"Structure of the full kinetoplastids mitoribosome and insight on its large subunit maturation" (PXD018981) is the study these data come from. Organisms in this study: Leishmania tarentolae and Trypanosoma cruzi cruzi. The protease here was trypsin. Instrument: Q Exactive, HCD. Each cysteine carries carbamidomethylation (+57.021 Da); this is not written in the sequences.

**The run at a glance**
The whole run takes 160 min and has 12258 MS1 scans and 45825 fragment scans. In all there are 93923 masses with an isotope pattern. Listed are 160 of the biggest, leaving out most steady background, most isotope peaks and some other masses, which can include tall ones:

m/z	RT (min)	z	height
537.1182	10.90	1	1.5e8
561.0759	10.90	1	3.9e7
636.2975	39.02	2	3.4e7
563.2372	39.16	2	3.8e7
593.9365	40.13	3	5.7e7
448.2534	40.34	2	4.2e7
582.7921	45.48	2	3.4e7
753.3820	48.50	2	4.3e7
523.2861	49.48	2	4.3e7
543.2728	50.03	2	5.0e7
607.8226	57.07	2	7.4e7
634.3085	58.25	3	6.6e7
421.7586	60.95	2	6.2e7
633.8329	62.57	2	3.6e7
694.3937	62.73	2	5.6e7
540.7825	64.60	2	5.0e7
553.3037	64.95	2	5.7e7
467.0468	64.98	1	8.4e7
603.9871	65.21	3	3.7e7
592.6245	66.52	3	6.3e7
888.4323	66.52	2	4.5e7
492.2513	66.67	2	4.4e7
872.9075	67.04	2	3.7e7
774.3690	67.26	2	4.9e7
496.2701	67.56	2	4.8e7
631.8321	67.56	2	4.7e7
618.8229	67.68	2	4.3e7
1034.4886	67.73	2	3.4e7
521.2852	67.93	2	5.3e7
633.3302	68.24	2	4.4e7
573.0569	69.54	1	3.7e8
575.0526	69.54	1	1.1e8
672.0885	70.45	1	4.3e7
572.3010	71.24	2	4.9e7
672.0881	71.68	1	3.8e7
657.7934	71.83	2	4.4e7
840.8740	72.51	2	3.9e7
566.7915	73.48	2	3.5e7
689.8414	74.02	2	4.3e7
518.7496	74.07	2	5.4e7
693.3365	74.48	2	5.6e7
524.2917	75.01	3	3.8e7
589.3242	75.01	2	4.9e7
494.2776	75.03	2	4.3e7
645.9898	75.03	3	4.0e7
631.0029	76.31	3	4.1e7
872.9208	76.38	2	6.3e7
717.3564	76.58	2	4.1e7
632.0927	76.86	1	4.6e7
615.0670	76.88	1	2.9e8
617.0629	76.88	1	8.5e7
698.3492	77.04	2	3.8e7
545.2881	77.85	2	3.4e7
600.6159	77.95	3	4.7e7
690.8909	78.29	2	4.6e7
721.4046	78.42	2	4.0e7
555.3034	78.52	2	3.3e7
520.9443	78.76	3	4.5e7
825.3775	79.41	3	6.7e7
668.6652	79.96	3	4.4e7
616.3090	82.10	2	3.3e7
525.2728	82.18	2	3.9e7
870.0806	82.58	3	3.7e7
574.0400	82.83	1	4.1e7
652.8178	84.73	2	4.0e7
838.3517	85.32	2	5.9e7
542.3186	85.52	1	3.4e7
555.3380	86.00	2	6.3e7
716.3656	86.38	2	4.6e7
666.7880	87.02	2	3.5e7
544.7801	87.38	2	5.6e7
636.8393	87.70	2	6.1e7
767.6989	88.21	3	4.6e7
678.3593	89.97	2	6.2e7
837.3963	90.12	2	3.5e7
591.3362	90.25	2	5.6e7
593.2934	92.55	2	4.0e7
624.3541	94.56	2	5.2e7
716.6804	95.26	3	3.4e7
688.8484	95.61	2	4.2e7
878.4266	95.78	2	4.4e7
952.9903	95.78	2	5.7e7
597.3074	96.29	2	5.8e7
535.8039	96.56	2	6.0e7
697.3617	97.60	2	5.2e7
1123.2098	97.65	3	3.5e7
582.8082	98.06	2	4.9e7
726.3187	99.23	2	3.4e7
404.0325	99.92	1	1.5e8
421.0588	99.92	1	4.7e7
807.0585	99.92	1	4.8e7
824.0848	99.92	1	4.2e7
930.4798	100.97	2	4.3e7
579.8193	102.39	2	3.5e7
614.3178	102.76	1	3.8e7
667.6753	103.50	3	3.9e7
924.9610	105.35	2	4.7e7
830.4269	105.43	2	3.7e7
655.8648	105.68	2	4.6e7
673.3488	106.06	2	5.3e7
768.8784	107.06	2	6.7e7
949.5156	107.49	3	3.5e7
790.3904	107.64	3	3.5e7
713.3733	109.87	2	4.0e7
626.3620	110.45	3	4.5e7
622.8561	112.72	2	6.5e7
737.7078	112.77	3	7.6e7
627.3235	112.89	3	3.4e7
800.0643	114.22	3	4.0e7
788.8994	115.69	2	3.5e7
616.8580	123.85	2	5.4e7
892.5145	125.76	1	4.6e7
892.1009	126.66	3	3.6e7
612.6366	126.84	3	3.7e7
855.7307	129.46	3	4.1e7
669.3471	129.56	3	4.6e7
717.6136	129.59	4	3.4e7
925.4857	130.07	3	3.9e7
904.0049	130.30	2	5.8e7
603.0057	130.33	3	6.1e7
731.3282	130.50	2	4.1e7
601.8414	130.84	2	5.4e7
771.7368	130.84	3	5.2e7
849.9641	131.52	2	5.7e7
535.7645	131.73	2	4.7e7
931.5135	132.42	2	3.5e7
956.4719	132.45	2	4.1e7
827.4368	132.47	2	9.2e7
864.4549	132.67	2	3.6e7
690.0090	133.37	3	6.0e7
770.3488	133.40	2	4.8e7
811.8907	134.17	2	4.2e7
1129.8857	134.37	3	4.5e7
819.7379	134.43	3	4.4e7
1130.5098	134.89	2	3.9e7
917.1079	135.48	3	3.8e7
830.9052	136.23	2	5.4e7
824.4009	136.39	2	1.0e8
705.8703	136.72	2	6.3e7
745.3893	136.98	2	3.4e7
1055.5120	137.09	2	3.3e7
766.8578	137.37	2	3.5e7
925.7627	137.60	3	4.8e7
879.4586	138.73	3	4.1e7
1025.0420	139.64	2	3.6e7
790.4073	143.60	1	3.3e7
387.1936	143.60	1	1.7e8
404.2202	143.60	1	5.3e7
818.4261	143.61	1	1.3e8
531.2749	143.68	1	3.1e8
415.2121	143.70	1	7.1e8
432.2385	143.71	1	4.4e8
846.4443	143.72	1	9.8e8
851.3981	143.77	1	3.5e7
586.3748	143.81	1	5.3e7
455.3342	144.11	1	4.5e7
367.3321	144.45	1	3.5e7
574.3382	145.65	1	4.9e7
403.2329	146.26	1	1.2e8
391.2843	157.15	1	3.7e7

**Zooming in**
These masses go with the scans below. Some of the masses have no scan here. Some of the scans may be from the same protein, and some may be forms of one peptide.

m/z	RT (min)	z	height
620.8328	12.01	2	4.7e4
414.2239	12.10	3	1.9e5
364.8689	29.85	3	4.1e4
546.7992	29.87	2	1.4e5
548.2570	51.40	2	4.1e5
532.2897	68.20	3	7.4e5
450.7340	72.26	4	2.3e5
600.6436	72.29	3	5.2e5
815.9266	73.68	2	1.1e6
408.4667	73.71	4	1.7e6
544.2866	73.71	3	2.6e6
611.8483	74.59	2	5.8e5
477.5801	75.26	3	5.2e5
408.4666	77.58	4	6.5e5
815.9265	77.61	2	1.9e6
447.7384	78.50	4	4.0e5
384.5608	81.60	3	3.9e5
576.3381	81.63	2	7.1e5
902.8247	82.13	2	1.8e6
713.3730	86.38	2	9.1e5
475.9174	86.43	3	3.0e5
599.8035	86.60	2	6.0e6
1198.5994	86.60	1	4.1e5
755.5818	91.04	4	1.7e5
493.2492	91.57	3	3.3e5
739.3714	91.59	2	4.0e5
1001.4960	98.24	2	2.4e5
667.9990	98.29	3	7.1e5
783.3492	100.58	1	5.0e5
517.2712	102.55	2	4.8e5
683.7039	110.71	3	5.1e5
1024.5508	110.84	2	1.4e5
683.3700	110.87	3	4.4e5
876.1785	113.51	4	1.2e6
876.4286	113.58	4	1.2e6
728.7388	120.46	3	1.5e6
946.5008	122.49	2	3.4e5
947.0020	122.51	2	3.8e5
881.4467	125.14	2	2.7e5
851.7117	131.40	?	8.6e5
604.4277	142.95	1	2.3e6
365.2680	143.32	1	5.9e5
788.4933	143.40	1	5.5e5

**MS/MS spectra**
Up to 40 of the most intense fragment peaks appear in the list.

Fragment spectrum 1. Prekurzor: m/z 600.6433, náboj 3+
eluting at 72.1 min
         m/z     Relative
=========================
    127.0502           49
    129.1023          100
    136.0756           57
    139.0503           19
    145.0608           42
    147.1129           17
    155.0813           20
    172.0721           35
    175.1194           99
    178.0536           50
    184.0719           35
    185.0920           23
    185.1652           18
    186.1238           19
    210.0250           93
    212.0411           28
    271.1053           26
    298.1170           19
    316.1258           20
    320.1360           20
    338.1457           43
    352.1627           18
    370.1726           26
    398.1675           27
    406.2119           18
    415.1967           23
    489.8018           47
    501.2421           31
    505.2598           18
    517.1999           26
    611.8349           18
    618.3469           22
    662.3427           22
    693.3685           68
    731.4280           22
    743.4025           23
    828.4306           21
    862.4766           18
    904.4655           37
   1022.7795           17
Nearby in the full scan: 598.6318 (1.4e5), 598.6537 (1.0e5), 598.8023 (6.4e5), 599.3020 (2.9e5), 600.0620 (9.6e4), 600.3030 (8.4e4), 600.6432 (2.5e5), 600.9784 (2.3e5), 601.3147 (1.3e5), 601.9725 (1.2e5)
Proposed peptides:
1. GSGNVYEDVRAHQVIR (90%)
Source protein: Dead-boc ATP-dependent (RNA) helicase (LtaPh_1102000, A0A640KBW7)
Fragment matches: 127.0502 is b2-H2O; 136.0756 is Y immonium; 145.0608 is b2; 175.1194 is y1; 184.0719 is b3-H2O; 298.1170 is b4-H2O; 316.1258 is b4; 398.1675 is b5-NH3; 415.1967 is b5; 489.8018 is y8^2; 611.8349 is y10^2; 693.3685 is y11^2; 828.4306 is y14^2

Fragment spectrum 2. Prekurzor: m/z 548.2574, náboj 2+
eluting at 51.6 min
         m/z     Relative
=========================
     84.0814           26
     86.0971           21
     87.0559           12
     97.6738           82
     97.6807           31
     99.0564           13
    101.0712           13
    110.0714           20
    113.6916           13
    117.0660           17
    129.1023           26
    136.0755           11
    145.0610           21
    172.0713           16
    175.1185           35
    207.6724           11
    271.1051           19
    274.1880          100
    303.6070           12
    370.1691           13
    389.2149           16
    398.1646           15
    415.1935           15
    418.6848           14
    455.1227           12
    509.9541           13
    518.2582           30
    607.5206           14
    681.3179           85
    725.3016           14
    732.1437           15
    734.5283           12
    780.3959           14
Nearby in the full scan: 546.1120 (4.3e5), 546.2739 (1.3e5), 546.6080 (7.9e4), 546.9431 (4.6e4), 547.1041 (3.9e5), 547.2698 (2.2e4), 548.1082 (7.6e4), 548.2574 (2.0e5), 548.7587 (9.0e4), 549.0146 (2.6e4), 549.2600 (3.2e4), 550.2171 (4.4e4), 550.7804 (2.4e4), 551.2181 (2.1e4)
Against scan 1, this peptide measures about 704.41 Da lighter. Recurring here: scan 1's b2, b5 and y1.
Proposed peptides:
1. GSGNVYEDVR (99%)
Source protein: Dead-boc ATP-dependent (RNA) helicase (LtaPh_1102000, A0A640KBW7)
Fragment matches: 87.0559 is N immonium; 117.0660 is a2; 136.0755 is Y immonium; 145.0610 is b2; 172.0713 is int GN; 175.1185 is y1; 274.1880 is y2; 389.2149 is y3; 398.1646 is b5-NH3; 415.1935 is b5; 518.2582 is y4; 681.3179 is y5; 780.3959 is y6

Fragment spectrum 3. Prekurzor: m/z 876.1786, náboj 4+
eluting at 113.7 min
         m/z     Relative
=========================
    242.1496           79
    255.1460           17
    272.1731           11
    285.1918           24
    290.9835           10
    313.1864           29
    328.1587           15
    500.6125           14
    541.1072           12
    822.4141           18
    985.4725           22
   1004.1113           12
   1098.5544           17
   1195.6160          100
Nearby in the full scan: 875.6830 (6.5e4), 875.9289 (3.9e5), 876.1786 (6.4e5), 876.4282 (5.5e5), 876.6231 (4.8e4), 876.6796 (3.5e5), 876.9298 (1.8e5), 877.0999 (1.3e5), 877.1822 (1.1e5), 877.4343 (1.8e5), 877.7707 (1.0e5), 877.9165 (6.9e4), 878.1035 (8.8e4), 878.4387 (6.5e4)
Proposed peptides:
1. LGAAQMLSSSQHTSIDNLNEAHPLYYAQTSPR as its M+1 isotope (60%)
2. another sequence or form (40%)
Source protein: Dead-boc ATP-dependent (RNA) helicase (LtaPh_1102000, A0A640KBW7), if the peptide is right
Fragment matches: 242.1496 is b3; 255.1460 is y2-NH3; 272.1731 is y2; 285.1918 is a4; 313.1864 is b4; 328.1587 is int GAAQ; 822.4141 is y7; 985.4725 is y8; 1098.5544 is y9; 1195.6160 is y10

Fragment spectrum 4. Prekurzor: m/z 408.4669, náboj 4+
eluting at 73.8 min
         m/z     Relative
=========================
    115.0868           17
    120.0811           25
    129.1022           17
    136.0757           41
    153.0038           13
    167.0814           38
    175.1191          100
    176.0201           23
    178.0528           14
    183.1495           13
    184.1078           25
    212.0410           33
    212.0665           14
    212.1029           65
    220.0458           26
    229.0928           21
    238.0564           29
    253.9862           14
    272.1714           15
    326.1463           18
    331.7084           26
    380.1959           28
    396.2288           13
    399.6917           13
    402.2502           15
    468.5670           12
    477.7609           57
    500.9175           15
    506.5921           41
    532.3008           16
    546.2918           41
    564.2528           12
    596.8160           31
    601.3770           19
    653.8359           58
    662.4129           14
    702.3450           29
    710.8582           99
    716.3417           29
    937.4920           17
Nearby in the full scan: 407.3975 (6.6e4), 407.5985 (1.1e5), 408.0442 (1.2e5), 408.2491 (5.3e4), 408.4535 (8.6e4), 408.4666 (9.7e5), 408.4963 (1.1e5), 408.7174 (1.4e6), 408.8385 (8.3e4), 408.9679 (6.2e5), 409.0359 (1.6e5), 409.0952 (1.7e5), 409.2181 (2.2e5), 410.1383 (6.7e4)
Proposed peptides:
1. LPNNTHYELFARR (99%)
Source protein: Uncharacterized protein (C3747_276g19, A0A2V2VEA0, Trypanosoma cruzi)
Fragment matches: 120.0811 is F immonium; 136.0757 is Y immonium; 175.1191 is y1; 183.1495 is a2; 184.1078 is int PN-CO; 212.1029 is int PN; 229.0928 is int NN; 326.1463 is int PNN; 331.7084 is y5^2; 380.1959 is y12^4; 396.2288 is y6^2; 477.7609 is y7^2; 506.5921 is y12^3; 532.3008 is y4-NH3; 546.2918 is y8^2; 564.2528 is int PNNTH; 596.8160 is y9^2; 653.8359 is y10^2; 662.4129 is y5; 702.3450 is y11-NH3^2; 710.8582 is y11^2; 937.4920 is y7-NH3

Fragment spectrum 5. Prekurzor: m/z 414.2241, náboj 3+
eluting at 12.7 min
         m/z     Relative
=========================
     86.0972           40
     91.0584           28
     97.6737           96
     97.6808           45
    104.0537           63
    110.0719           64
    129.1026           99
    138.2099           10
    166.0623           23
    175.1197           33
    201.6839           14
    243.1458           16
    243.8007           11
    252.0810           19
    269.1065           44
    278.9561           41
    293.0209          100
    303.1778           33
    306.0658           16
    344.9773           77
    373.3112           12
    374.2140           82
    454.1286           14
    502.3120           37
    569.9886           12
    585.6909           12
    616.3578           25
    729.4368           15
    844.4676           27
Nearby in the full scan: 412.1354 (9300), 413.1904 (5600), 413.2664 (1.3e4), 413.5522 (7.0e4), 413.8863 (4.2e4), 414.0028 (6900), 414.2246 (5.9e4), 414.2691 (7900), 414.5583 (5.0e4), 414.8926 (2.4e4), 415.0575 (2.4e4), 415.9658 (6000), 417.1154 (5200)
Proposed peptides:
1. MHKDINKAQR (99%)
Source protein: Uncharacterized protein (C3747_276g19, A0A2V2VEA0, Trypanosoma cruzi)
Fragment matches: 86.0972 is L/I immonium; 104.0537 is M immonium; 110.0719 is H immonium; 175.1197 is y1; 243.1458 is y4-NH3^2; 269.1065 is b2; 303.1778 is y2; 374.2140 is y3; 502.3120 is y4; 616.3578 is y5; 729.4368 is y6; 844.4676 is y7

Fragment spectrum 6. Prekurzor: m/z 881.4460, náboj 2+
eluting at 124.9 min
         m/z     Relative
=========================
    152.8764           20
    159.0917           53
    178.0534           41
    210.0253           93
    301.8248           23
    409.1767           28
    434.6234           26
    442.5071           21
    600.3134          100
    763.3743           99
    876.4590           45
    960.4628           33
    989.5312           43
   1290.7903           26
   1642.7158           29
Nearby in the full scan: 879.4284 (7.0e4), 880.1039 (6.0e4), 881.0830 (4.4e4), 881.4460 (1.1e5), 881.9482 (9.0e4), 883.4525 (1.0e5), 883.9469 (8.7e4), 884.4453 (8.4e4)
Proposed peptides:
1. MGAEGDVLLLYPPSSGR (90%)
Source protein: Dead-boc ATP-dependent (RNA) helicase (LtaPh_1102000, A0A640KBW7)
Fragment matches: 600.3134 is y6; 763.3743 is y7; 876.4590 is y8; 989.5312 is y9

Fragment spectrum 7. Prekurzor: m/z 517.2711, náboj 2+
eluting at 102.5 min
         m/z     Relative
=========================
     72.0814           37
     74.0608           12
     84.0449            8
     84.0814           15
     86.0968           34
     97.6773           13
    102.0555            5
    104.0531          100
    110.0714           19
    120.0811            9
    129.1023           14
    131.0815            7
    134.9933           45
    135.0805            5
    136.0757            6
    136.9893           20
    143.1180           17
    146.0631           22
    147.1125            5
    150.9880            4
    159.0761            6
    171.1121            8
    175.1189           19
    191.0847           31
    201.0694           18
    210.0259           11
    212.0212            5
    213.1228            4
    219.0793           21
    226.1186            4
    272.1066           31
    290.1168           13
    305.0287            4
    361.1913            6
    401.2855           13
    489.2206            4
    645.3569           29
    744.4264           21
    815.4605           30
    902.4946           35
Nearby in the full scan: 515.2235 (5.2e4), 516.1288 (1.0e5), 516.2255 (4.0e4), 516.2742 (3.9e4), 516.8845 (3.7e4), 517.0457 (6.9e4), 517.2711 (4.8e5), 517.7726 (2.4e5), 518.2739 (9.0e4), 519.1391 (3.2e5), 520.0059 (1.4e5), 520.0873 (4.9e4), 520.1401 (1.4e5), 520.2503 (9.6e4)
Proposed peptides:
1. MSAVEDLLR (99%)
Source protein: Dead-boc ATP-dependent (RNA) helicase (LtaPh_1102000, A0A640KBW7)
Fragment matches: 72.0814 is V immonium; 84.0449 is E-H2O immonium; 86.0968 is L/I immonium; 102.0555 is E immonium; 104.0531 is M immonium; 131.0815 is int SA-CO; 143.1180 is int AV-CO; 159.0761 is int SA; 171.1121 is int AV; 175.1189 is y1; 191.0847 is a2; 201.0694 is b2-H2O; 219.0793 is b2; 272.1066 is b3-H2O; 290.1168 is b3; 401.2855 is y3; 645.3569 is y5; 744.4264 is y6; 815.4605 is y7; 902.4946 is y8

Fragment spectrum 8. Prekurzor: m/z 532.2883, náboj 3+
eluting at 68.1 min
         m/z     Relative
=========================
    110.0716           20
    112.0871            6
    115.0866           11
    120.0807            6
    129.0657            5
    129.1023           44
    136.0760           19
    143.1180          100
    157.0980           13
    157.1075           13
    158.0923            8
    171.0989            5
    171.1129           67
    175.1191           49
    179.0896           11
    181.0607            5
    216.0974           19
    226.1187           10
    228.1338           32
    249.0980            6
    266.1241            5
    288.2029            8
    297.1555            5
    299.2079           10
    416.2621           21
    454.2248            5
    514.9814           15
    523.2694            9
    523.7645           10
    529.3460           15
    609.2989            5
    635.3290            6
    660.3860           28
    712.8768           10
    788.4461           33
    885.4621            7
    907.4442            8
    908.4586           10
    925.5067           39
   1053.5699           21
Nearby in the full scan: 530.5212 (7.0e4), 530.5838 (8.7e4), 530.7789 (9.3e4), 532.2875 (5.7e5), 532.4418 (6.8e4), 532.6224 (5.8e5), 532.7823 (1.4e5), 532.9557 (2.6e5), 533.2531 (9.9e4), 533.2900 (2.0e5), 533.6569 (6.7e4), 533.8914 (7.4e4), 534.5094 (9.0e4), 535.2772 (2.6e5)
Proposed peptides:
1. VAGVSQQHQMIQLR (99%)
Source protein: Dead-boc ATP-dependent (RNA) helicase (LtaPh_1102000, A0A640KBW7)
Fragment matches: 110.0716 is H immonium; 112.0871 is R-NH3 immonium; 129.0657 is int AG; 129.1023 is int GV-CO; 143.1180 is a2; 157.0980 is int GV; 157.1075 is y1-H2O; 158.0923 is y1-NH3; 171.1129 is b2; 175.1191 is y1; 216.0974 is int SQ; 228.1338 is b3; 266.1241 is int QH; 288.2029 is y2; 416.2621 is y3; 529.3460 is y4; 660.3860 is y5; 712.8768 is y12^2; 788.4461 is y6; 925.5067 is y7; 1053.5699 is y8

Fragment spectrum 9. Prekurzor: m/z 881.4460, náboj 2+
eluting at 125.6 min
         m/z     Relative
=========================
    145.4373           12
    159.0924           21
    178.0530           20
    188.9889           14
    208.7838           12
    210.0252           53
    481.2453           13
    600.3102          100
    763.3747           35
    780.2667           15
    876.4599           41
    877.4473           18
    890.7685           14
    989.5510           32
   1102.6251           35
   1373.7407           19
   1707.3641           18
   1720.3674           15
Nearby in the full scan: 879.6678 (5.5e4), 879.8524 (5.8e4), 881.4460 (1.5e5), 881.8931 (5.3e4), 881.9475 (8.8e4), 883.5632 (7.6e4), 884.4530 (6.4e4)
Same precursor as scan 6. Recurring here: that scan's y6, y7, y8 and y9.
Proposed peptides:
1. MGAEGDVLLLYPPSSGR (90%)
Source protein: Dead-boc ATP-dependent (RNA) helicase (LtaPh_1102000, A0A640KBW7)
Fragment matches: 600.3102 is y6; 763.3747 is y7; 876.4599 is y8; 989.5510 is y9; 1102.6251 is y10; 1373.7407 is y13

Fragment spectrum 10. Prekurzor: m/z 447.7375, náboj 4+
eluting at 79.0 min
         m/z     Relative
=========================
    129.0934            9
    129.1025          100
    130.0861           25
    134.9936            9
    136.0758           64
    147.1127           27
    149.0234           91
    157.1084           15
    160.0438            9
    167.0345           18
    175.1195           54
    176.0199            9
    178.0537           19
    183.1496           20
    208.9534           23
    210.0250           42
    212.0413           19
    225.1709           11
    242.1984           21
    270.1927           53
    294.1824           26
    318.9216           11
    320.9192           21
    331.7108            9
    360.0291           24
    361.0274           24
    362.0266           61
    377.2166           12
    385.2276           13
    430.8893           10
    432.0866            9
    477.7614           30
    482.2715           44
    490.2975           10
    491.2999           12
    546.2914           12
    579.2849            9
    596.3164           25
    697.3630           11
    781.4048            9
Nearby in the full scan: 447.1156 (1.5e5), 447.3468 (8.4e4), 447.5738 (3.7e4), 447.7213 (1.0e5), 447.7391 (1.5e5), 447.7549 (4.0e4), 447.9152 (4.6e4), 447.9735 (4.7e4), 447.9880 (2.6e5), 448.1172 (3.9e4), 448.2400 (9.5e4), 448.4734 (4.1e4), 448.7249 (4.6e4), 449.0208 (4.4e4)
Against scan 4, this peptide measures about 157.08 Da heavier. Recurring here: scan 4's y1, y5^2, y7^2 and y8^2.
Proposed peptides:
1. RLPN(+0.98)NTHYELFARR (85%)
2. RLPNN(+0.98)THYELFARR (10%)
Source protein: Uncharacterized protein (C3747_276g19, A0A2V2VEA0, Trypanosoma cruzi)
Fragment matches (first sequence): 136.0758 is Y immonium; 157.1084 is y1-H2O; 175.1195 is y1; 242.1984 is a2; 270.1927 is b2; 331.7108 is y5^2; 385.2276 is y3-NH3; 477.7614 is y7^2; 482.2715 is b4; 546.2914 is y8^2; 579.2849 is b5-NH3; 596.3164 is b5; 697.3630 is b6

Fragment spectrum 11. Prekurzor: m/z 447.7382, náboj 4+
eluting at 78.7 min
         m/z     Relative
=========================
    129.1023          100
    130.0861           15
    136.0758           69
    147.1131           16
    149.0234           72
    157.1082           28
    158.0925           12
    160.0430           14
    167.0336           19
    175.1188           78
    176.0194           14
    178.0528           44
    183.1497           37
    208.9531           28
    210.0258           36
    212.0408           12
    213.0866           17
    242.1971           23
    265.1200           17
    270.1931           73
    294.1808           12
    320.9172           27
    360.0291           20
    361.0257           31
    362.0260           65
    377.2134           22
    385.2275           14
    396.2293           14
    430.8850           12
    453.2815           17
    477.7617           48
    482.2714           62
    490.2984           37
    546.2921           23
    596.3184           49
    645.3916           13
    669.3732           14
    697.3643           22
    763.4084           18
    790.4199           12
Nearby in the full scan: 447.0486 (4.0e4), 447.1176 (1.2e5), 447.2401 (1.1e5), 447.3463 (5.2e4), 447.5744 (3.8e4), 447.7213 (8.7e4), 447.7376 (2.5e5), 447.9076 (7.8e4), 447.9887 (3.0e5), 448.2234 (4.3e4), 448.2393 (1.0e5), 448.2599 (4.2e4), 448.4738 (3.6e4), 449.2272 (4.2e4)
Same precursor as scan 10 and at about the same time. Shared peaks include that scan's b2, b4, b5, b6, y1, y7^2 and y8^2.
Proposed peptides:
1. RLPN(+0.98)NTHYELFARR (75%)
2. RLPNN(+0.98)THYELFARR (15%)
Source protein: Uncharacterized protein (C3747_276g19, A0A2V2VEA0, Trypanosoma cruzi)
Fragment matches (first sequence): 136.0758 is Y immonium; 157.1082 is y1-H2O; 158.0925 is y1-NH3; 175.1188 is y1; 242.1971 is a2; 270.1931 is b2; 385.2275 is y3-NH3; 396.2293 is y6^2; 477.7617 is y7^2; 482.2714 is b4; 546.2921 is y8^2; 596.3184 is b5; 669.3732 is a6; 697.3643 is b6

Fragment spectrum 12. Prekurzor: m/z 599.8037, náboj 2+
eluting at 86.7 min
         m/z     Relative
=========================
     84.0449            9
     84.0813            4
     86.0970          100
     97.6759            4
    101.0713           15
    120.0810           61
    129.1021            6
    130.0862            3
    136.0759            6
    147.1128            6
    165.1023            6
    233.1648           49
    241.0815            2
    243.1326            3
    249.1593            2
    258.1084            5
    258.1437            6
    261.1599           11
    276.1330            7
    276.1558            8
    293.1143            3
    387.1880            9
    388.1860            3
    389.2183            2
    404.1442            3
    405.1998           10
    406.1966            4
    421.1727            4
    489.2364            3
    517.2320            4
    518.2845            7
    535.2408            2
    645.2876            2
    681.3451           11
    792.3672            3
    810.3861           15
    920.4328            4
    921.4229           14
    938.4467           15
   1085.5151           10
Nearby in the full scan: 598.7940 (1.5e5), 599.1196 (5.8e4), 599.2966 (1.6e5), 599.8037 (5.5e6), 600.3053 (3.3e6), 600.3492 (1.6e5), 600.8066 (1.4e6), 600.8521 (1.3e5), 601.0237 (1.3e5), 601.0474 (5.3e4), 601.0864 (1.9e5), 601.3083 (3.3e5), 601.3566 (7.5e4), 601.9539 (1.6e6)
Proposed peptides:
1. IFQEYIEEK (99%)
Source protein: Uncharacterized protein (C3747_276g19, A0A2V2VEA0, Trypanosoma cruzi)
Fragment matches: 84.0449 is E-H2O immonium; 84.0813 is K-NH3 immonium; 86.0970 is L/I immonium; 101.0713 is Q immonium; 120.0810 is F immonium; 129.1021 is y1-H2O; 130.0862 is y1-NH3; 136.0759 is Y immonium; 147.1128 is y1; 233.1648 is a2; 243.1326 is int IE; 258.1084 is int QE; 258.1437 is y2-H2O; 261.1599 is b2; 276.1330 is int FQ; 276.1558 is y2; 293.1143 is int EY; 387.1880 is y3-H2O; 388.1860 is int EYI-H2O; 389.2183 is b3; 405.1998 is y3; 406.1966 is int EYI; 421.1727 is int QEY; 518.2845 is y4; 535.2408 is int EYIE; 681.3451 is y5; 810.3861 is y6; 920.4328 is y7-H2O; 921.4229 is y7-NH3; 938.4467 is y7; 1085.5151 is y8

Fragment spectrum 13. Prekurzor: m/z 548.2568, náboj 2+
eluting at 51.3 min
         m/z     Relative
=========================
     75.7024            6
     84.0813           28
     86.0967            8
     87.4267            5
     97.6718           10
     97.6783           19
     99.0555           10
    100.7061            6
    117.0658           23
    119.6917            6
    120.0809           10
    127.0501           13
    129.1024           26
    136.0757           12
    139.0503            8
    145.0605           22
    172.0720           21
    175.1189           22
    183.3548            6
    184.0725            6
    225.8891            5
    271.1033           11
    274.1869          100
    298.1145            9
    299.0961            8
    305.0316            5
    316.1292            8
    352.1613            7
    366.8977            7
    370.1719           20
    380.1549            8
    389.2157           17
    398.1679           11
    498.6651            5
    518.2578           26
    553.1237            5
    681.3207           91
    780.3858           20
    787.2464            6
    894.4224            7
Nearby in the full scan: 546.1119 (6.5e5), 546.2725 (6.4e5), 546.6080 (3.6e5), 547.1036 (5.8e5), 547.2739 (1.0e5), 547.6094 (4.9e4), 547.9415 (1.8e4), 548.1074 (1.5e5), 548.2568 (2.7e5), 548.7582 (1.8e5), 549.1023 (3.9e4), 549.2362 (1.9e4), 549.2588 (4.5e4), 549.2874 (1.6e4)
The same precursor as scan 2 and at about the same time. Recurring here: scan 2's b2, y1, y2, y3, y4, y5 and y6.
Proposed peptides:
1. GSGNVYEDVR (99%)
Source protein: Dead-boc ATP-dependent (RNA) helicase (LtaPh_1102000, A0A640KBW7)
Fragment matches: 117.0658 is a2; 127.0501 is b2-H2O; 136.0757 is Y immonium; 145.0605 is b2; 172.0720 is int GN; 175.1189 is y1; 184.0725 is b3-H2O; 274.1869 is y2; 298.1145 is b4-H2O; 299.0961 is b4-NH3; 316.1292 is b4; 389.2157 is y3; 398.1679 is b5-NH3; 518.2578 is y4; 681.3207 is y5; 780.3858 is y6; 894.4224 is y7

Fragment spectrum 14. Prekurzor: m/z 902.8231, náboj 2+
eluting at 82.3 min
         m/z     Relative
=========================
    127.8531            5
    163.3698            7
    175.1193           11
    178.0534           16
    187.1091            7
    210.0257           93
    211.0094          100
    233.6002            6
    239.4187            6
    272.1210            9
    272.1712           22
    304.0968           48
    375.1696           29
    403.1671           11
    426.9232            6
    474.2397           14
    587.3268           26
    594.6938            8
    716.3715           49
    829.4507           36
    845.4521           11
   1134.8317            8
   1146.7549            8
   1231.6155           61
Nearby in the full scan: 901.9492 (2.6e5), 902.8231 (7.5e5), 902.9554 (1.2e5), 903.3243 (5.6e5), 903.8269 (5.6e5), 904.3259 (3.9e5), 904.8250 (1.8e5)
Proposed peptides: none found

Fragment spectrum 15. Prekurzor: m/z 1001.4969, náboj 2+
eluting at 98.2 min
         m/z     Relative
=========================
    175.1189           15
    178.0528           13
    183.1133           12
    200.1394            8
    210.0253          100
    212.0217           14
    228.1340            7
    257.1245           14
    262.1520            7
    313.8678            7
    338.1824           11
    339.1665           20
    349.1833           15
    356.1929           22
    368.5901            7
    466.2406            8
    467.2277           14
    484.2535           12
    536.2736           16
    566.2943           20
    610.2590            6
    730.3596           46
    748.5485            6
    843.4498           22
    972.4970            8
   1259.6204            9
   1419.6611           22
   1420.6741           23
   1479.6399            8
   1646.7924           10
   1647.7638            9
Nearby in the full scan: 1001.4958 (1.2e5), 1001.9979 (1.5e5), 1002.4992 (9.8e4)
Proposed peptides:
1. QVQQVCSSLELPFHSSR (99%)
Source protein: Dead-boc ATP-dependent (RNA) helicase (LtaPh_1102000, A0A640KBW7)
Fragment matches: 175.1189 is y1; 200.1394 is a2; 228.1340 is b2; 257.1245 is int QQ; 262.1520 is y2; 338.1824 is b3-H2O; 339.1665 is b3-NH3; 349.1833 is y3; 356.1929 is b3; 466.2406 is b4-H2O; 467.2277 is b4-NH3; 484.2535 is b4; 566.2943 is b5-NH3; 730.3596 is y6; 843.4498 is y7; 972.4970 is y8; 1259.6204 is y11; 1419.6611 is y12; 1420.6741 is y12 M+1; 1646.7924 is y14

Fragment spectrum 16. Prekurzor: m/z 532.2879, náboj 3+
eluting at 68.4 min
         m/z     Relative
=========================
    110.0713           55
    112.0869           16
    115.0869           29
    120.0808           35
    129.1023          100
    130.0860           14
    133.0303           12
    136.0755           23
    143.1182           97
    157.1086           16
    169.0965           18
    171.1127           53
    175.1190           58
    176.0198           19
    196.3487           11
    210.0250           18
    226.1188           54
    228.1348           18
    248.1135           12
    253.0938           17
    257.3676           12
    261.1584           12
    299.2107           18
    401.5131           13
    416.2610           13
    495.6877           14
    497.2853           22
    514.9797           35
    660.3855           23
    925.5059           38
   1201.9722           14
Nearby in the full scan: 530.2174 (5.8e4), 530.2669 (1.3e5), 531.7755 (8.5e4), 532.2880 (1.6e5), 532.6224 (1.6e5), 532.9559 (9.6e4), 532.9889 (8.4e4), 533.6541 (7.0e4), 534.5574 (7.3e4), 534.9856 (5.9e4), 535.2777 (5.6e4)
The same precursor as scan 8 and at about the same time. Shared peaks include that scan's b2, b3, y1, y3, y5 and y7.
Proposed peptides:
1. VAGVSQQHQMIQLR (90%)
Source protein: Dead-boc ATP-dependent (RNA) helicase (LtaPh_1102000, A0A640KBW7)
Fragment matches: 110.0713 is H immonium; 112.0869 is R-NH3 immonium; 143.1182 is a2; 157.1086 is y1-H2O; 171.1127 is b2; 175.1190 is y1; 228.1348 is b3; 416.2610 is y3; 660.3855 is y5; 925.5059 is y7

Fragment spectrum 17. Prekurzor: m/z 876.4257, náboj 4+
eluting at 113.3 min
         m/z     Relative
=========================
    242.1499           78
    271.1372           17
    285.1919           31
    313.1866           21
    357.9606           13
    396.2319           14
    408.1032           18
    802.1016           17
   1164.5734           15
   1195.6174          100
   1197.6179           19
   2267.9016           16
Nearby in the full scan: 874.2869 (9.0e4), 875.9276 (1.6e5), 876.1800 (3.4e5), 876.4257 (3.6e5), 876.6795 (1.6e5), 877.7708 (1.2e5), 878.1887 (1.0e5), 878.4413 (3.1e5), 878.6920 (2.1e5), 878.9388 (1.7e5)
Proposed peptides:
1. LGAAQMLSSSQHTSIDN(+0.98)LNEAHPLYYAQTSPR as its M+1 isotope (20%)
2. LGAAQMLSSSQHTSIDNLN(+0.98)EAHPLYYAQTSPR as its M+1 isotope (20%)
3. LGAAQMLSSSQHTSIDNLNEAHPLYYAQTSPR as its M+2 isotope (10%)
4. LGAAQ(+0.98)MLSSSQHTSIDNLNEAHPLYYAQTSPR as its M+1 isotope (5%)
5. another sequence or form (45%)
Source protein: Dead-boc ATP-dependent (RNA) helicase (LtaPh_1102000, A0A640KBW7), if the peptide is right
Fragment matches (first sequence): 242.1499 is b3; 285.1919 is a4; 313.1866 is b4; 1195.6174 is y10

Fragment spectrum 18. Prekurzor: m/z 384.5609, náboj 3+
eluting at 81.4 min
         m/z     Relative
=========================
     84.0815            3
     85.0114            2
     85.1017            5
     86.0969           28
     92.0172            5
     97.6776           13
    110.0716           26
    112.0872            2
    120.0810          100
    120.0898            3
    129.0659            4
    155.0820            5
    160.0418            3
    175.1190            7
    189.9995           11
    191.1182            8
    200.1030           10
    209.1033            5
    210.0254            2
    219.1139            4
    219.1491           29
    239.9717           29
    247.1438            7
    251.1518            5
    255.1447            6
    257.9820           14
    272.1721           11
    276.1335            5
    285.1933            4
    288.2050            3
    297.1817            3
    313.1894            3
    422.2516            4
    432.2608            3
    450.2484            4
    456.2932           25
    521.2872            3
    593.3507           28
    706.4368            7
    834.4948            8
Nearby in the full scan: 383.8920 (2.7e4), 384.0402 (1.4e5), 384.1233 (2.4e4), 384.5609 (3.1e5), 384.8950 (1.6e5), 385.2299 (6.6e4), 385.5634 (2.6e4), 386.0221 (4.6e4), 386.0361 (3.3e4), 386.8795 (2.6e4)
Proposed peptides:
1. VFAGALHALPR (99%)
Source protein: Dead-boc ATP-dependent (RNA) helicase (LtaPh_1102000, A0A640KBW7)
Fragment matches: 86.0969 is L/I immonium; 110.0716 is H immonium; 112.0872 is R-NH3 immonium; 120.0810 is F immonium; 129.0659 is int AG; 175.1190 is y1; 191.1182 is int FA-CO; 200.1030 is int AGA; 209.1033 is int HA; 219.1139 is int FA; 219.1491 is a2; 247.1438 is b2; 251.1518 is int LH; 255.1447 is y2-NH3; 272.1721 is y2; 276.1335 is int FAG; 297.1817 is y5^2; 313.1894 is int AGAL; 456.2932 is y4; 593.3507 is y5; 706.4368 is y6; 834.4948 is y8

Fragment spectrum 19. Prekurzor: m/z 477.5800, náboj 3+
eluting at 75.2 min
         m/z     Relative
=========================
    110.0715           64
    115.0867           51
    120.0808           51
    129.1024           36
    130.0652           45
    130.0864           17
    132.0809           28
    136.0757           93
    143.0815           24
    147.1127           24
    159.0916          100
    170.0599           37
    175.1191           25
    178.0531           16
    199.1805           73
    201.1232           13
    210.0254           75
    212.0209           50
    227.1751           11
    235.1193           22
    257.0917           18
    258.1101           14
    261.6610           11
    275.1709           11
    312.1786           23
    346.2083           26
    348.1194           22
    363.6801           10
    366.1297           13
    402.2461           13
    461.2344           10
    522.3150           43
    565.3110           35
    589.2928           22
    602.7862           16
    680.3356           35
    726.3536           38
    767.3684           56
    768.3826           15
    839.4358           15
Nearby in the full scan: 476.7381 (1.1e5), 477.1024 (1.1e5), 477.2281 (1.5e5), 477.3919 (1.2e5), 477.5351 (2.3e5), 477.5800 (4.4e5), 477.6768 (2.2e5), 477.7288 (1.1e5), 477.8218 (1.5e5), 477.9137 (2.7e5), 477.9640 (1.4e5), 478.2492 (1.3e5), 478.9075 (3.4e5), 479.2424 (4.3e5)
Proposed peptides:
1. LLDSYLHQDAGAK (99%)
Source protein: Dead-boc ATP-dependent (RNA) helicase (LtaPh_1102000, A0A640KBW7)
Fragment matches: 110.0715 is H immonium; 129.1024 is y1-H2O; 130.0864 is y1-NH3; 136.0757 is Y immonium; 147.1127 is y1; 199.1805 is a2; 201.1232 is y2-NH3; 227.1751 is b2; 275.1709 is y3; 346.2083 is y4; 348.1194 is int DSY-H2O; 363.6801 is y7^2; 366.1297 is int DSY; 461.2344 is y5; 589.2928 is y6; 602.7862 is y11^2; 726.3536 is y7; 839.4358 is y8

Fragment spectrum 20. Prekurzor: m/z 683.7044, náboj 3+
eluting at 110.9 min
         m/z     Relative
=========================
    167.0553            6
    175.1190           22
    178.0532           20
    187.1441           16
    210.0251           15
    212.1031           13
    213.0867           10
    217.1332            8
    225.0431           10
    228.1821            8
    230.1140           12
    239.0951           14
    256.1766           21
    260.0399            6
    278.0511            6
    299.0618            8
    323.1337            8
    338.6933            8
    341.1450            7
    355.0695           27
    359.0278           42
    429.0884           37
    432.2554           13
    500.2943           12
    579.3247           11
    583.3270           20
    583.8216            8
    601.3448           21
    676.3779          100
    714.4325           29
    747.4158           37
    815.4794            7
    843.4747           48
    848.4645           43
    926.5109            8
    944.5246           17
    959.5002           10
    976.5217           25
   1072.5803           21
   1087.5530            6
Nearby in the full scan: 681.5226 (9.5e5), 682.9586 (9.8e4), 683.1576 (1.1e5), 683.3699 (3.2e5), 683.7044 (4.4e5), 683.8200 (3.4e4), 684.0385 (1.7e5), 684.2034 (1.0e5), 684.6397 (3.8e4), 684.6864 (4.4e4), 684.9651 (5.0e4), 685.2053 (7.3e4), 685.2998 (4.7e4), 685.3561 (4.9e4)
Proposed peptides:
1. RVPFTLETQQTAPFSAVR as its M+1 isotope (99%)
Source protein: Dead-boc ATP-dependent (RNA) helicase (LtaPh_1102000, A0A640KBW7)
Fragment matches: 175.1190 is y1; 212.1031 is int TQ-H2O; 228.1821 is a2; 230.1140 is int TQ; 256.1766 is b2; 338.6933 is y6^2; 432.2554 is y4; 500.2943 is b4; 579.3247 is y5; 601.3448 is b5; 676.3779 is y6; 714.4325 is b6; 747.4158 is y7; 815.4794 is a7; 843.4747 is b7; 848.4645 is y8; 926.5109 is b8-H2O; 944.5246 is b8; 959.5002 is y9-NH3; 976.5217 is y9; 1072.5803 is b9; 1087.5530 is y10-NH3

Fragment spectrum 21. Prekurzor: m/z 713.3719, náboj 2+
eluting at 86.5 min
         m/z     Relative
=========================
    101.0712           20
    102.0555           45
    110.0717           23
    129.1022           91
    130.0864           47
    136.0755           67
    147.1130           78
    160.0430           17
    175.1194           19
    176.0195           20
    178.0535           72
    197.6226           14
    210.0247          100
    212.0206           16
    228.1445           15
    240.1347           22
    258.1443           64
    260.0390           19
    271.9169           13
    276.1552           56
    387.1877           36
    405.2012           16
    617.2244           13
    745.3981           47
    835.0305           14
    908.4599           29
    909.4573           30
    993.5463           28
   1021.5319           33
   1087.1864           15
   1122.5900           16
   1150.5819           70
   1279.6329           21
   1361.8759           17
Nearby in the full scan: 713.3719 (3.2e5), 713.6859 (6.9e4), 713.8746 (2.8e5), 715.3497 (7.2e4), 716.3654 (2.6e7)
Against scan 12, this peptide measures about 227.14 Da heavier. Shared peaks include scan 12's y1, y2 and y3.
Proposed peptides:
1. ARIFQEYIEEK (99%)
Source protein: Uncharacterized protein (C3747_276g19, A0A2V2VEA0, Trypanosoma cruzi)
Fragment matches: 101.0712 is Q immonium; 102.0555 is E immonium; 129.1022 is y1-H2O; 130.0864 is y1-NH3; 136.0755 is Y immonium; 147.1130 is y1; 228.1445 is b2; 258.1443 is y2-H2O; 276.1552 is y2; 387.1877 is y3-H2O; 405.2012 is y3; 745.3981 is b6; 908.4599 is b7; 909.4573 is b7 M+1; 993.5463 is a8; 1021.5319 is b8; 1122.5900 is a9; 1150.5819 is b9; 1279.6329 is b10

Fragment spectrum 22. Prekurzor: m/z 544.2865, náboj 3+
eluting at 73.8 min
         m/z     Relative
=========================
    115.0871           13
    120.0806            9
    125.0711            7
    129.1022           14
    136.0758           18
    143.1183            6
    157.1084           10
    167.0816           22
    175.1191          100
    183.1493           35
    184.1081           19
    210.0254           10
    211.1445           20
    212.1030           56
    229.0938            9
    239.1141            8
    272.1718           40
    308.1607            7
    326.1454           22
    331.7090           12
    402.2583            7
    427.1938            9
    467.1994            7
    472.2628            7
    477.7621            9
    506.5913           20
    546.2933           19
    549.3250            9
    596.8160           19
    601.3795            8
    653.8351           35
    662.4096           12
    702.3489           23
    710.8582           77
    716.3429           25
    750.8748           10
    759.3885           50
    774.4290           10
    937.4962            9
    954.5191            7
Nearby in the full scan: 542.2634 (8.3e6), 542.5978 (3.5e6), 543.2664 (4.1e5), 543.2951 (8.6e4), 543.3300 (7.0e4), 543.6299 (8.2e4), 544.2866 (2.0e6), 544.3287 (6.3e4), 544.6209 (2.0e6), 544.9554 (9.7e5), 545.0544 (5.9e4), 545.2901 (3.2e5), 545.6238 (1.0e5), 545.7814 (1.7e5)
Same neutral mass as scan 4, in a different charge state and at about the same time. Shared peaks include scan 4's y5, y5^2, y7^2, y8^2, y9^2, y10^2, y11^2 and y12^3.
Proposed peptides:
1. LPNNTHYELFARR (99%)
Source protein: Uncharacterized protein (C3747_276g19, A0A2V2VEA0, Trypanosoma cruzi)
Fragment matches: 120.0806 is F immonium; 136.0758 is Y immonium; 157.1084 is y1-H2O; 175.1191 is y1; 183.1493 is a2; 184.1081 is int PN-CO; 211.1445 is b2; 212.1030 is int PN; 229.0938 is int NN; 239.1141 is int TH; 308.1607 is b3-NH3; 326.1454 is int PNN; 331.7090 is y5^2; 402.2583 is y3; 427.1938 is int PNNT; 467.1994 is int NNTH; 477.7621 is y7^2; 506.5913 is y12^3; 546.2933 is y8^2; 549.3250 is y4; 596.8160 is y9^2; 653.8351 is y10^2; 662.4096 is y5; 702.3489 is y11-NH3^2; 710.8582 is y11^2; 750.8748 is y12-NH3^2; 759.3885 is y12^2; 774.4290 is y6-NH3; 937.4962 is y7-NH3; 954.5191 is y7

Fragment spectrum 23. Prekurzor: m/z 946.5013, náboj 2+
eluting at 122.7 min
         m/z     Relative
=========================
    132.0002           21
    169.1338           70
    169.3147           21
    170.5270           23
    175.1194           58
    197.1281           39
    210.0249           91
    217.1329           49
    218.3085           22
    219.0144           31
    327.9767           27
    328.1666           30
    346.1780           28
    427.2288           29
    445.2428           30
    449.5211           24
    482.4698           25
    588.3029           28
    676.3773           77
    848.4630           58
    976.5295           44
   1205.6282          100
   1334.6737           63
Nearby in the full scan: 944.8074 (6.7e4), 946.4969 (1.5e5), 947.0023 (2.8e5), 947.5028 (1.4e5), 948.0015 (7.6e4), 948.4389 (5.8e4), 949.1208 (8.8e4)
Proposed peptides:
1. VPFTLETQQTAPFSAVR (99%)
Source protein: Dead-boc ATP-dependent (RNA) helicase (LtaPh_1102000, A0A640KBW7)
Fragment matches: 169.1338 is a2; 175.1194 is y1; 197.1281 is b2; 328.1666 is int PFT-H2O; 346.1780 is int PFT; 427.2288 is b4-H2O; 445.2428 is b4; 588.3029 is int PFTLE; 676.3773 is y6; 848.4630 is y8; 976.5295 is y9; 1205.6282 is y11; 1334.6737 is y12

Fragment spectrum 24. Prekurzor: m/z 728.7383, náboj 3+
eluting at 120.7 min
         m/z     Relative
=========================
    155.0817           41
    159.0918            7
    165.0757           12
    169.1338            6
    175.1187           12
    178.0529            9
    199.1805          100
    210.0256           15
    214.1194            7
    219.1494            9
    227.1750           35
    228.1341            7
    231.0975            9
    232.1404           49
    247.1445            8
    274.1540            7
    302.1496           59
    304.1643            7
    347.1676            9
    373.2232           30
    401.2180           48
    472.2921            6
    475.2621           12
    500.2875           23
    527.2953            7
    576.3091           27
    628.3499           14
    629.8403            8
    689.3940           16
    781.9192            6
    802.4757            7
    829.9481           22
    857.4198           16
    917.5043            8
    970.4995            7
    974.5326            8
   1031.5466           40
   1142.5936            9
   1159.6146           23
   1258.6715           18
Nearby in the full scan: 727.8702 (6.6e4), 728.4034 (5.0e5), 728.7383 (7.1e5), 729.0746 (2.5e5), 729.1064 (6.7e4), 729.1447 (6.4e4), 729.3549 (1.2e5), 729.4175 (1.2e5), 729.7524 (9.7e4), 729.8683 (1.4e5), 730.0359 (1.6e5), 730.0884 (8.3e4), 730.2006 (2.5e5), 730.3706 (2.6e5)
Proposed peptides: no peptide assigned

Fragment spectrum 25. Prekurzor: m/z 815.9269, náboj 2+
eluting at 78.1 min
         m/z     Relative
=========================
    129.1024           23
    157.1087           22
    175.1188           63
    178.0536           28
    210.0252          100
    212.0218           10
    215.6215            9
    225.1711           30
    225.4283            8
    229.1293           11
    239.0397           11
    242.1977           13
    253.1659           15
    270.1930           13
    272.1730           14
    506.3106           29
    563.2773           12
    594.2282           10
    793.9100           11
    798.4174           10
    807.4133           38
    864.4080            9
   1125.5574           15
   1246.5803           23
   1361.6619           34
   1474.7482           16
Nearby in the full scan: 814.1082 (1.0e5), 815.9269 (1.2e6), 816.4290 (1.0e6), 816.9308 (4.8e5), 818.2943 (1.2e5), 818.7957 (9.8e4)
Proposed peptides:
1. RLPNNTHYELFAR (90%)
Source protein: Uncharacterized protein (C3747_276g19, A0A2V2VEA0, Trypanosoma cruzi)
Fragment matches: 157.1087 is y1-H2O; 175.1188 is y1; 229.1293 is y2-NH3; 242.1977 is a2; 253.1659 is b2-NH3; 270.1930 is b2; 506.3106 is y4; 563.2773 is b9^2; 798.4174 is y6; 807.4133 is precursor-NH3^2; 1125.5574 is b9; 1361.6619 is y11; 1474.7482 is y12

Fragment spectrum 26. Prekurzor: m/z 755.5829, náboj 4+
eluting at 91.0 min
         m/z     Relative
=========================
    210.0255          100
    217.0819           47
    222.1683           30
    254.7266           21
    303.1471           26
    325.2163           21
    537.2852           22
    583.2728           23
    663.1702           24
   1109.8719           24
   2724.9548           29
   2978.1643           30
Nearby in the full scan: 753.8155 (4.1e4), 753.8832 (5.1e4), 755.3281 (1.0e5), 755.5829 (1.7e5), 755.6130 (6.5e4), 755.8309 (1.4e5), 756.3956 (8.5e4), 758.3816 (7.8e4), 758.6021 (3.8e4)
Proposed peptides:
1. DTMDLRNGNYDSHINTHTVDDVTDDR (60%)
2. another sequence or form (40%)
Source protein: GP-PDE domain-containing protein (Tc00.1047053450061.10, Q4CLY0, Trypanosoma cruzi), if the peptide is right
Fragment matches: 217.0819 is b2; 303.1471 is y5^2

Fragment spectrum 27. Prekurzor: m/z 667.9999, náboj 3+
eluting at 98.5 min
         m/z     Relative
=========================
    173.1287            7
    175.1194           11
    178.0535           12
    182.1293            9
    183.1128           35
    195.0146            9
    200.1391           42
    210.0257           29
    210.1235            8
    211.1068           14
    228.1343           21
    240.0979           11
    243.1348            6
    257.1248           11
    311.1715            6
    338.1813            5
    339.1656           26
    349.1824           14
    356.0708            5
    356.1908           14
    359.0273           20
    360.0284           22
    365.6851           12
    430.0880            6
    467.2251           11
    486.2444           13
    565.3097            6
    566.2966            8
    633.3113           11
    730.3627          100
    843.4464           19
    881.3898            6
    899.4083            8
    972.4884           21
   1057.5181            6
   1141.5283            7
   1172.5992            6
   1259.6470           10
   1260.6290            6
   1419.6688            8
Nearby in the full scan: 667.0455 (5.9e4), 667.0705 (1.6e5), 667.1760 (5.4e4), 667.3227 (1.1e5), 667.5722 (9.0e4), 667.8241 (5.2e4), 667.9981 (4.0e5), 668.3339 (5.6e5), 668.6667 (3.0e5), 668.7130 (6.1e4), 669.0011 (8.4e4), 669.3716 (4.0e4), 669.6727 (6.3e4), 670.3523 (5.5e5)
The same neutral mass as scan 15, in a different charge state and at about the same time. Shared peaks include that scan's b3, y1, y3, y6, y7, y8, y11 and y12.
Proposed peptides:
1. QVQQVCSSLELPFHSSR (99%)
Source protein: Dead-boc ATP-dependent (RNA) helicase (LtaPh_1102000, A0A640KBW7)
Fragment matches: 175.1194 is y1; 200.1391 is a2; 210.1235 is b2-H2O; 211.1068 is b2-NH3; 228.1343 is b2; 243.1348 is int LE; 257.1248 is int QQ; 338.1813 is b3-H2O; 339.1656 is b3-NH3; 349.1824 is y3; 356.1908 is b3; 365.6851 is y6^2; 467.2251 is b4-NH3; 486.2444 is y4; 565.3097 is b5-H2O; 566.2966 is b5-NH3; 633.3113 is y5; 730.3627 is y6; 843.4464 is y7; 899.4083 is b8-H2O; 972.4884 is y8; 1141.5283 is b10-H2O; 1172.5992 is y10; 1259.6470 is y11; 1419.6688 is y12

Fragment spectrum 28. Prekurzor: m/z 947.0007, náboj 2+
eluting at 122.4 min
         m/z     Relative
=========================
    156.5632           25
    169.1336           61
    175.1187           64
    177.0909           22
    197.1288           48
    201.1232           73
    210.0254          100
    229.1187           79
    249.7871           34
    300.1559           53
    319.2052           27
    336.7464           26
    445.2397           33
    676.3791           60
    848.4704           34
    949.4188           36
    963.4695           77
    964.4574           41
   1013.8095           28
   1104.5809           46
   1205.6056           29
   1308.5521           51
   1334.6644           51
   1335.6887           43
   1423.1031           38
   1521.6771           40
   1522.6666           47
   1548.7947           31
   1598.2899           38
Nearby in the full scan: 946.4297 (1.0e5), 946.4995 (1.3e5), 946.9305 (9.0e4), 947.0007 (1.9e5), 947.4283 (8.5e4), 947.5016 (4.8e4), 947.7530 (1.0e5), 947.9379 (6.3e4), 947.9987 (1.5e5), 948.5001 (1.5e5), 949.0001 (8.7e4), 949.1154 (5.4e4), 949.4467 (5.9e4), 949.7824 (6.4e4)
Proposed peptides:
1. VPFTLETQQTAPFSAVR as its M+1 isotope (99%)
Source protein: Dead-boc ATP-dependent (RNA) helicase (LtaPh_1102000, A0A640KBW7)
Fragment matches: 169.1336 is a2; 175.1187 is y1; 197.1288 is b2; 445.2397 is b4; 676.3791 is y6; 848.4704 is y8; 1104.5809 is y10; 1205.6056 is y11; 1334.6644 is y12; 1548.7947 is y14

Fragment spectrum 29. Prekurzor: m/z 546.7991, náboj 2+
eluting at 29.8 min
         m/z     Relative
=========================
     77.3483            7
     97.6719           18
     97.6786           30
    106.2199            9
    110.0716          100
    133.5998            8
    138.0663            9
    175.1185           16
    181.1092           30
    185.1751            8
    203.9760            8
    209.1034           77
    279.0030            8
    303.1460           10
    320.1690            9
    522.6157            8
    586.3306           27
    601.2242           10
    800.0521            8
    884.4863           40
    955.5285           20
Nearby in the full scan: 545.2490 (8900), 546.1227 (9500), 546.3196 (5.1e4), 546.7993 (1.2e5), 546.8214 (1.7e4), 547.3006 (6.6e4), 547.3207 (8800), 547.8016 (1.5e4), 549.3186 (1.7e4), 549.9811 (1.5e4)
Proposed peptides:
1. HAANLPVSQR (90%)
Source protein: Dead-boc ATP-dependent (RNA) helicase (LtaPh_1102000, A0A640KBW7)
Fragment matches: 110.0716 is H immonium; 175.1185 is y1; 181.1092 is a2; 209.1034 is b2; 586.3306 is y5; 884.4863 is y8; 955.5285 is y9

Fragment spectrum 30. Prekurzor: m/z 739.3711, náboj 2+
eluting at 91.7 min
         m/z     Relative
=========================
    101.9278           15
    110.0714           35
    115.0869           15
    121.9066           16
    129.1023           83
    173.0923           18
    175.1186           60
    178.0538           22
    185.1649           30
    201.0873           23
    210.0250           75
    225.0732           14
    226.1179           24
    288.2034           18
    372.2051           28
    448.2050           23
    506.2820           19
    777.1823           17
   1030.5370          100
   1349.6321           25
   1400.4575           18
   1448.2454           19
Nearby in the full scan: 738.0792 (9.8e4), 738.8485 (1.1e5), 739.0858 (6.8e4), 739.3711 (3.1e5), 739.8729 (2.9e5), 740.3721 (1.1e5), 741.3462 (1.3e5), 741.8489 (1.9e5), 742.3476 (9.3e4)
Proposed peptides:
1. KGMMPSQIGMELR (90%)
Source protein: 40S ribosomal protein S13, putative (LtaPh_1903551, A0A640KFR8)
Fragment matches: 175.1186 is y1; 288.2034 is y2; 448.2050 is b4; 1030.5370 is y9; 1349.6321 is y12

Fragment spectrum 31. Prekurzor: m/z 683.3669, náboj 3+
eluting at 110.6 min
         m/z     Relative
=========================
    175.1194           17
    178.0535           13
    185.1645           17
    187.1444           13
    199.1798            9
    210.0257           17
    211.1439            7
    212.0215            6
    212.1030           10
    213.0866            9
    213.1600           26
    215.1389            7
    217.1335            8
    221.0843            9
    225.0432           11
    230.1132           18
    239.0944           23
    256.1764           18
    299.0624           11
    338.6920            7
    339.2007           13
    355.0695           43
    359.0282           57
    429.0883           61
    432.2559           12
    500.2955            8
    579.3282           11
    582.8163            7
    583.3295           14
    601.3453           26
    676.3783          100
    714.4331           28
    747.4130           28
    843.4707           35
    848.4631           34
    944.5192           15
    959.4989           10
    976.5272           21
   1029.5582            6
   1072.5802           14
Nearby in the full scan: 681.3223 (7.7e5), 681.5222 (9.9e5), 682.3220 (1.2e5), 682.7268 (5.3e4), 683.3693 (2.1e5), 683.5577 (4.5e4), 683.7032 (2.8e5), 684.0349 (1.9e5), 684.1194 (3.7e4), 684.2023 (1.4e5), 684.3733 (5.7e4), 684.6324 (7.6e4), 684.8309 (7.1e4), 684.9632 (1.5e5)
Relative to scan 23, the neutral mass is about 156.09 Da heavier. Shared peaks include scan 23's y1, y6, y8 and y9. Shifted by that mass: that scan's b4 to 601.3453 (b5 here).
Proposed peptides:
1. RVPFTLETQQTAPFSAVR (99%)
Source protein: Dead-boc ATP-dependent (RNA) helicase (LtaPh_1102000, A0A640KBW7)
Fragment matches: 175.1194 is y1; 187.1444 is int TL-CO; 212.1030 is int TQ-H2O; 215.1389 is int TL; 230.1132 is int TQ; 256.1764 is b2; 338.6920 is y6^2; 432.2559 is y4; 500.2955 is b4; 579.3282 is y5; 583.3295 is b5-H2O; 601.3453 is b5; 676.3783 is y6; 714.4331 is b6; 747.4130 is y7; 843.4707 is b7; 848.4631 is y8; 944.5192 is b8; 959.4989 is y9-NH3; 976.5272 is y9; 1072.5802 is b9

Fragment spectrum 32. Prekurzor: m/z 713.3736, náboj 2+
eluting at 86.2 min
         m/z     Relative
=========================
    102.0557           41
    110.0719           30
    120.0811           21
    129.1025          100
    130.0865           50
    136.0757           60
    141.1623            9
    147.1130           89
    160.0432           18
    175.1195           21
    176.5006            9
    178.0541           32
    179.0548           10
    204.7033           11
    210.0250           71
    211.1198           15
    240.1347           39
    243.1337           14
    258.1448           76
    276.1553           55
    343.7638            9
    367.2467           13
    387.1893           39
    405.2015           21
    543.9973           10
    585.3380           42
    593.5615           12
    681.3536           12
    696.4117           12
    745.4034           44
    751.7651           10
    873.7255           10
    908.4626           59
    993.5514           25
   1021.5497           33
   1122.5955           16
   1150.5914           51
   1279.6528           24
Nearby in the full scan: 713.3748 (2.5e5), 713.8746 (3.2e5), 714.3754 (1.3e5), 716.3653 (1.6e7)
The same precursor as scan 21 and at about the same time. Recurring here: scan 21's b6, b7, b8, b9, b10, y1, y2 and y3.
Proposed peptides:
1. ARIFQEYIEEK (99%)
Source protein: Uncharacterized protein (C3747_276g19, A0A2V2VEA0, Trypanosoma cruzi)
Fragment matches: 102.0557 is E immonium; 120.0811 is F immonium; 129.1025 is y1-H2O; 130.0865 is y1-NH3; 136.0757 is Y immonium; 147.1130 is y1; 211.1198 is b2-NH3; 243.1337 is int IE; 258.1448 is y2-H2O; 276.1553 is y2; 387.1893 is y3-H2O; 405.2015 is y3; 681.3536 is y5; 745.4034 is b6; 908.4626 is b7; 993.5514 is a8; 1021.5497 is b8; 1122.5955 is a9; 1150.5914 is b9; 1279.6528 is b10

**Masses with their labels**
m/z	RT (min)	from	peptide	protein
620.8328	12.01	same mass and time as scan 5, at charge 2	MHKDINKAQR	Uncharacterized protein (A0A2V2VEA0)
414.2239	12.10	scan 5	MHKDINKAQR	Uncharacterized protein (A0A2V2VEA0)
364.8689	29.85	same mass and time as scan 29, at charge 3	HAANLPVSQR	Dead-boc ATP-dependent (RNA) helicase (A0A640KBW7)
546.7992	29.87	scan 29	HAANLPVSQR	Dead-boc ATP-dependent (RNA) helicase (A0A640KBW7)
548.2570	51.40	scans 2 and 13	GSGNVYEDVR	Dead-boc ATP-dependent (RNA) helicase (A0A640KBW7)
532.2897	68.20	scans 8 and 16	VAGVSQQHQMIQLR	Dead-boc ATP-dependent (RNA) helicase (A0A640KBW7)
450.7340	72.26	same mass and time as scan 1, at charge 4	GSGNVYEDVRAHQVIR	Dead-boc ATP-dependent (RNA) helicase (A0A640KBW7)
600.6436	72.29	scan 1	GSGNVYEDVRAHQVIR	Dead-boc ATP-dependent (RNA) helicase (A0A640KBW7)
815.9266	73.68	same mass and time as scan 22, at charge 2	LPNNTHYELFARR	Uncharacterized protein (A0A2V2VEA0)
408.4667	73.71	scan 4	LPNNTHYELFARR	Uncharacterized protein (A0A2V2VEA0)
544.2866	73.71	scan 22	LPNNTHYELFARR	Uncharacterized protein (A0A2V2VEA0)
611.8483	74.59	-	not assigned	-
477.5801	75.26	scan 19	LLDSYLHQDAGAK	Dead-boc ATP-dependent (RNA) helicase (A0A640KBW7)
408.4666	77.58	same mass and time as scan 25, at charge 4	RLPNNTHYELFAR	Uncharacterized protein (A0A2V2VEA0)
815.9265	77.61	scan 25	RLPNNTHYELFAR	Uncharacterized protein (A0A2V2VEA0)
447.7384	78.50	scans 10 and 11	RLPN(+0.98)NTHYELFARR (site uncertain)	Uncharacterized protein (A0A2V2VEA0)
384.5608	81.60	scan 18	VFAGALHALPR	Dead-boc ATP-dependent (RNA) helicase (A0A640KBW7)
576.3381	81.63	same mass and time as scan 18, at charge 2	VFAGALHALPR	Dead-boc ATP-dependent (RNA) helicase (A0A640KBW7)
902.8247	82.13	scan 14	not assigned	-
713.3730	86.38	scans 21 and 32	ARIFQEYIEEK	Uncharacterized protein (A0A2V2VEA0)
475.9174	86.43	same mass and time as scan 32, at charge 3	ARIFQEYIEEK	Uncharacterized protein (A0A2V2VEA0)
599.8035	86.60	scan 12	IFQEYIEEK	Uncharacterized protein (A0A2V2VEA0)
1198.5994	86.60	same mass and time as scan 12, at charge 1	IFQEYIEEK	Uncharacterized protein (A0A2V2VEA0)
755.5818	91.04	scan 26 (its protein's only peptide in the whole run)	DTMDLRNGNYDSHINTHTVDDVTDDR (uncertain)	GP-PDE domain-containing protein (Q4CLY0), if the peptide is right (rests on one peptide)
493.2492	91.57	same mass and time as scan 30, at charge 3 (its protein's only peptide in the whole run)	KGMMPSQIGMELR	40S ribosomal protein S13, putative (A0A640KFR8) (rests on one peptide)
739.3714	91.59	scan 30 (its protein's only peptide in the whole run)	KGMMPSQIGMELR	40S ribosomal protein S13, putative (A0A640KFR8) (rests on one peptide)
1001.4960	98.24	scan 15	QVQQVCSSLELPFHSSR	Dead-boc ATP-dependent (RNA) helicase (A0A640KBW7)
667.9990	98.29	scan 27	QVQQVCSSLELPFHSSR	Dead-boc ATP-dependent (RNA) helicase (A0A640KBW7)
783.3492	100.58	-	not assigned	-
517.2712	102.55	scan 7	MSAVEDLLR	Dead-boc ATP-dependent (RNA) helicase (A0A640KBW7)
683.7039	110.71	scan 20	RVPFTLETQQTAPFSAVR as its M+1 isotope	Dead-boc ATP-dependent (RNA) helicase (A0A640KBW7)
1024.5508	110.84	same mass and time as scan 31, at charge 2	RVPFTLETQQTAPFSAVR	Dead-boc ATP-dependent (RNA) helicase (A0A640KBW7)
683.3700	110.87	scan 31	RVPFTLETQQTAPFSAVR	Dead-boc ATP-dependent (RNA) helicase (A0A640KBW7)
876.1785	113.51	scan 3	LGAAQMLSSSQHTSIDNLNEAHPLYYAQTSPR as its M+1 isotope (uncertain)	Dead-boc ATP-dependent (RNA) helicase (A0A640KBW7), if the peptide is right
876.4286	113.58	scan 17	LGAAQMLSSSQHTSIDN(+0.98)LNEAHPLYYAQTSPR as its M+1 isotope (only a guess)	Dead-boc ATP-dependent (RNA) helicase (A0A640KBW7), if the peptide is right
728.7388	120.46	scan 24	not assigned	-
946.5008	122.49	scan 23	VPFTLETQQTAPFSAVR	Dead-boc ATP-dependent (RNA) helicase (A0A640KBW7)
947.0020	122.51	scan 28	VPFTLETQQTAPFSAVR as its M+1 isotope	Dead-boc ATP-dependent (RNA) helicase (A0A640KBW7)
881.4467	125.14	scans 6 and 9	MGAEGDVLLLYPPSSGR	Dead-boc ATP-dependent (RNA) helicase (A0A640KBW7)
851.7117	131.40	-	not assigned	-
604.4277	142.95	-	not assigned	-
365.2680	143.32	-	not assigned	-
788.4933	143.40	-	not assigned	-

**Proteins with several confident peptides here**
- Scans 1, 2, 6, 7, 8, 9, 13, 15, 16, 18, 19, 20, 23, 27, 28, 29 and 31: 11 peptides of Dead-boc ATP-dependent (RNA) helicase (LtaPh_1102000, A0A640KBW7). These scans cover residues 76-98, 114-127, 462-472, 493-526 and 590-632 of its 656 residues. Scans 3 and 17 may belong here too.
- Scans 4, 5, 10, 11, 12, 21, 22, 25 and 32: 6 peptides of Uncharacterized protein (C3747_276g19, A0A2V2VEA0, Trypanosoma cruzi). These scans cover residues 38-48, 92-105 and 135-144 of its 180 residues.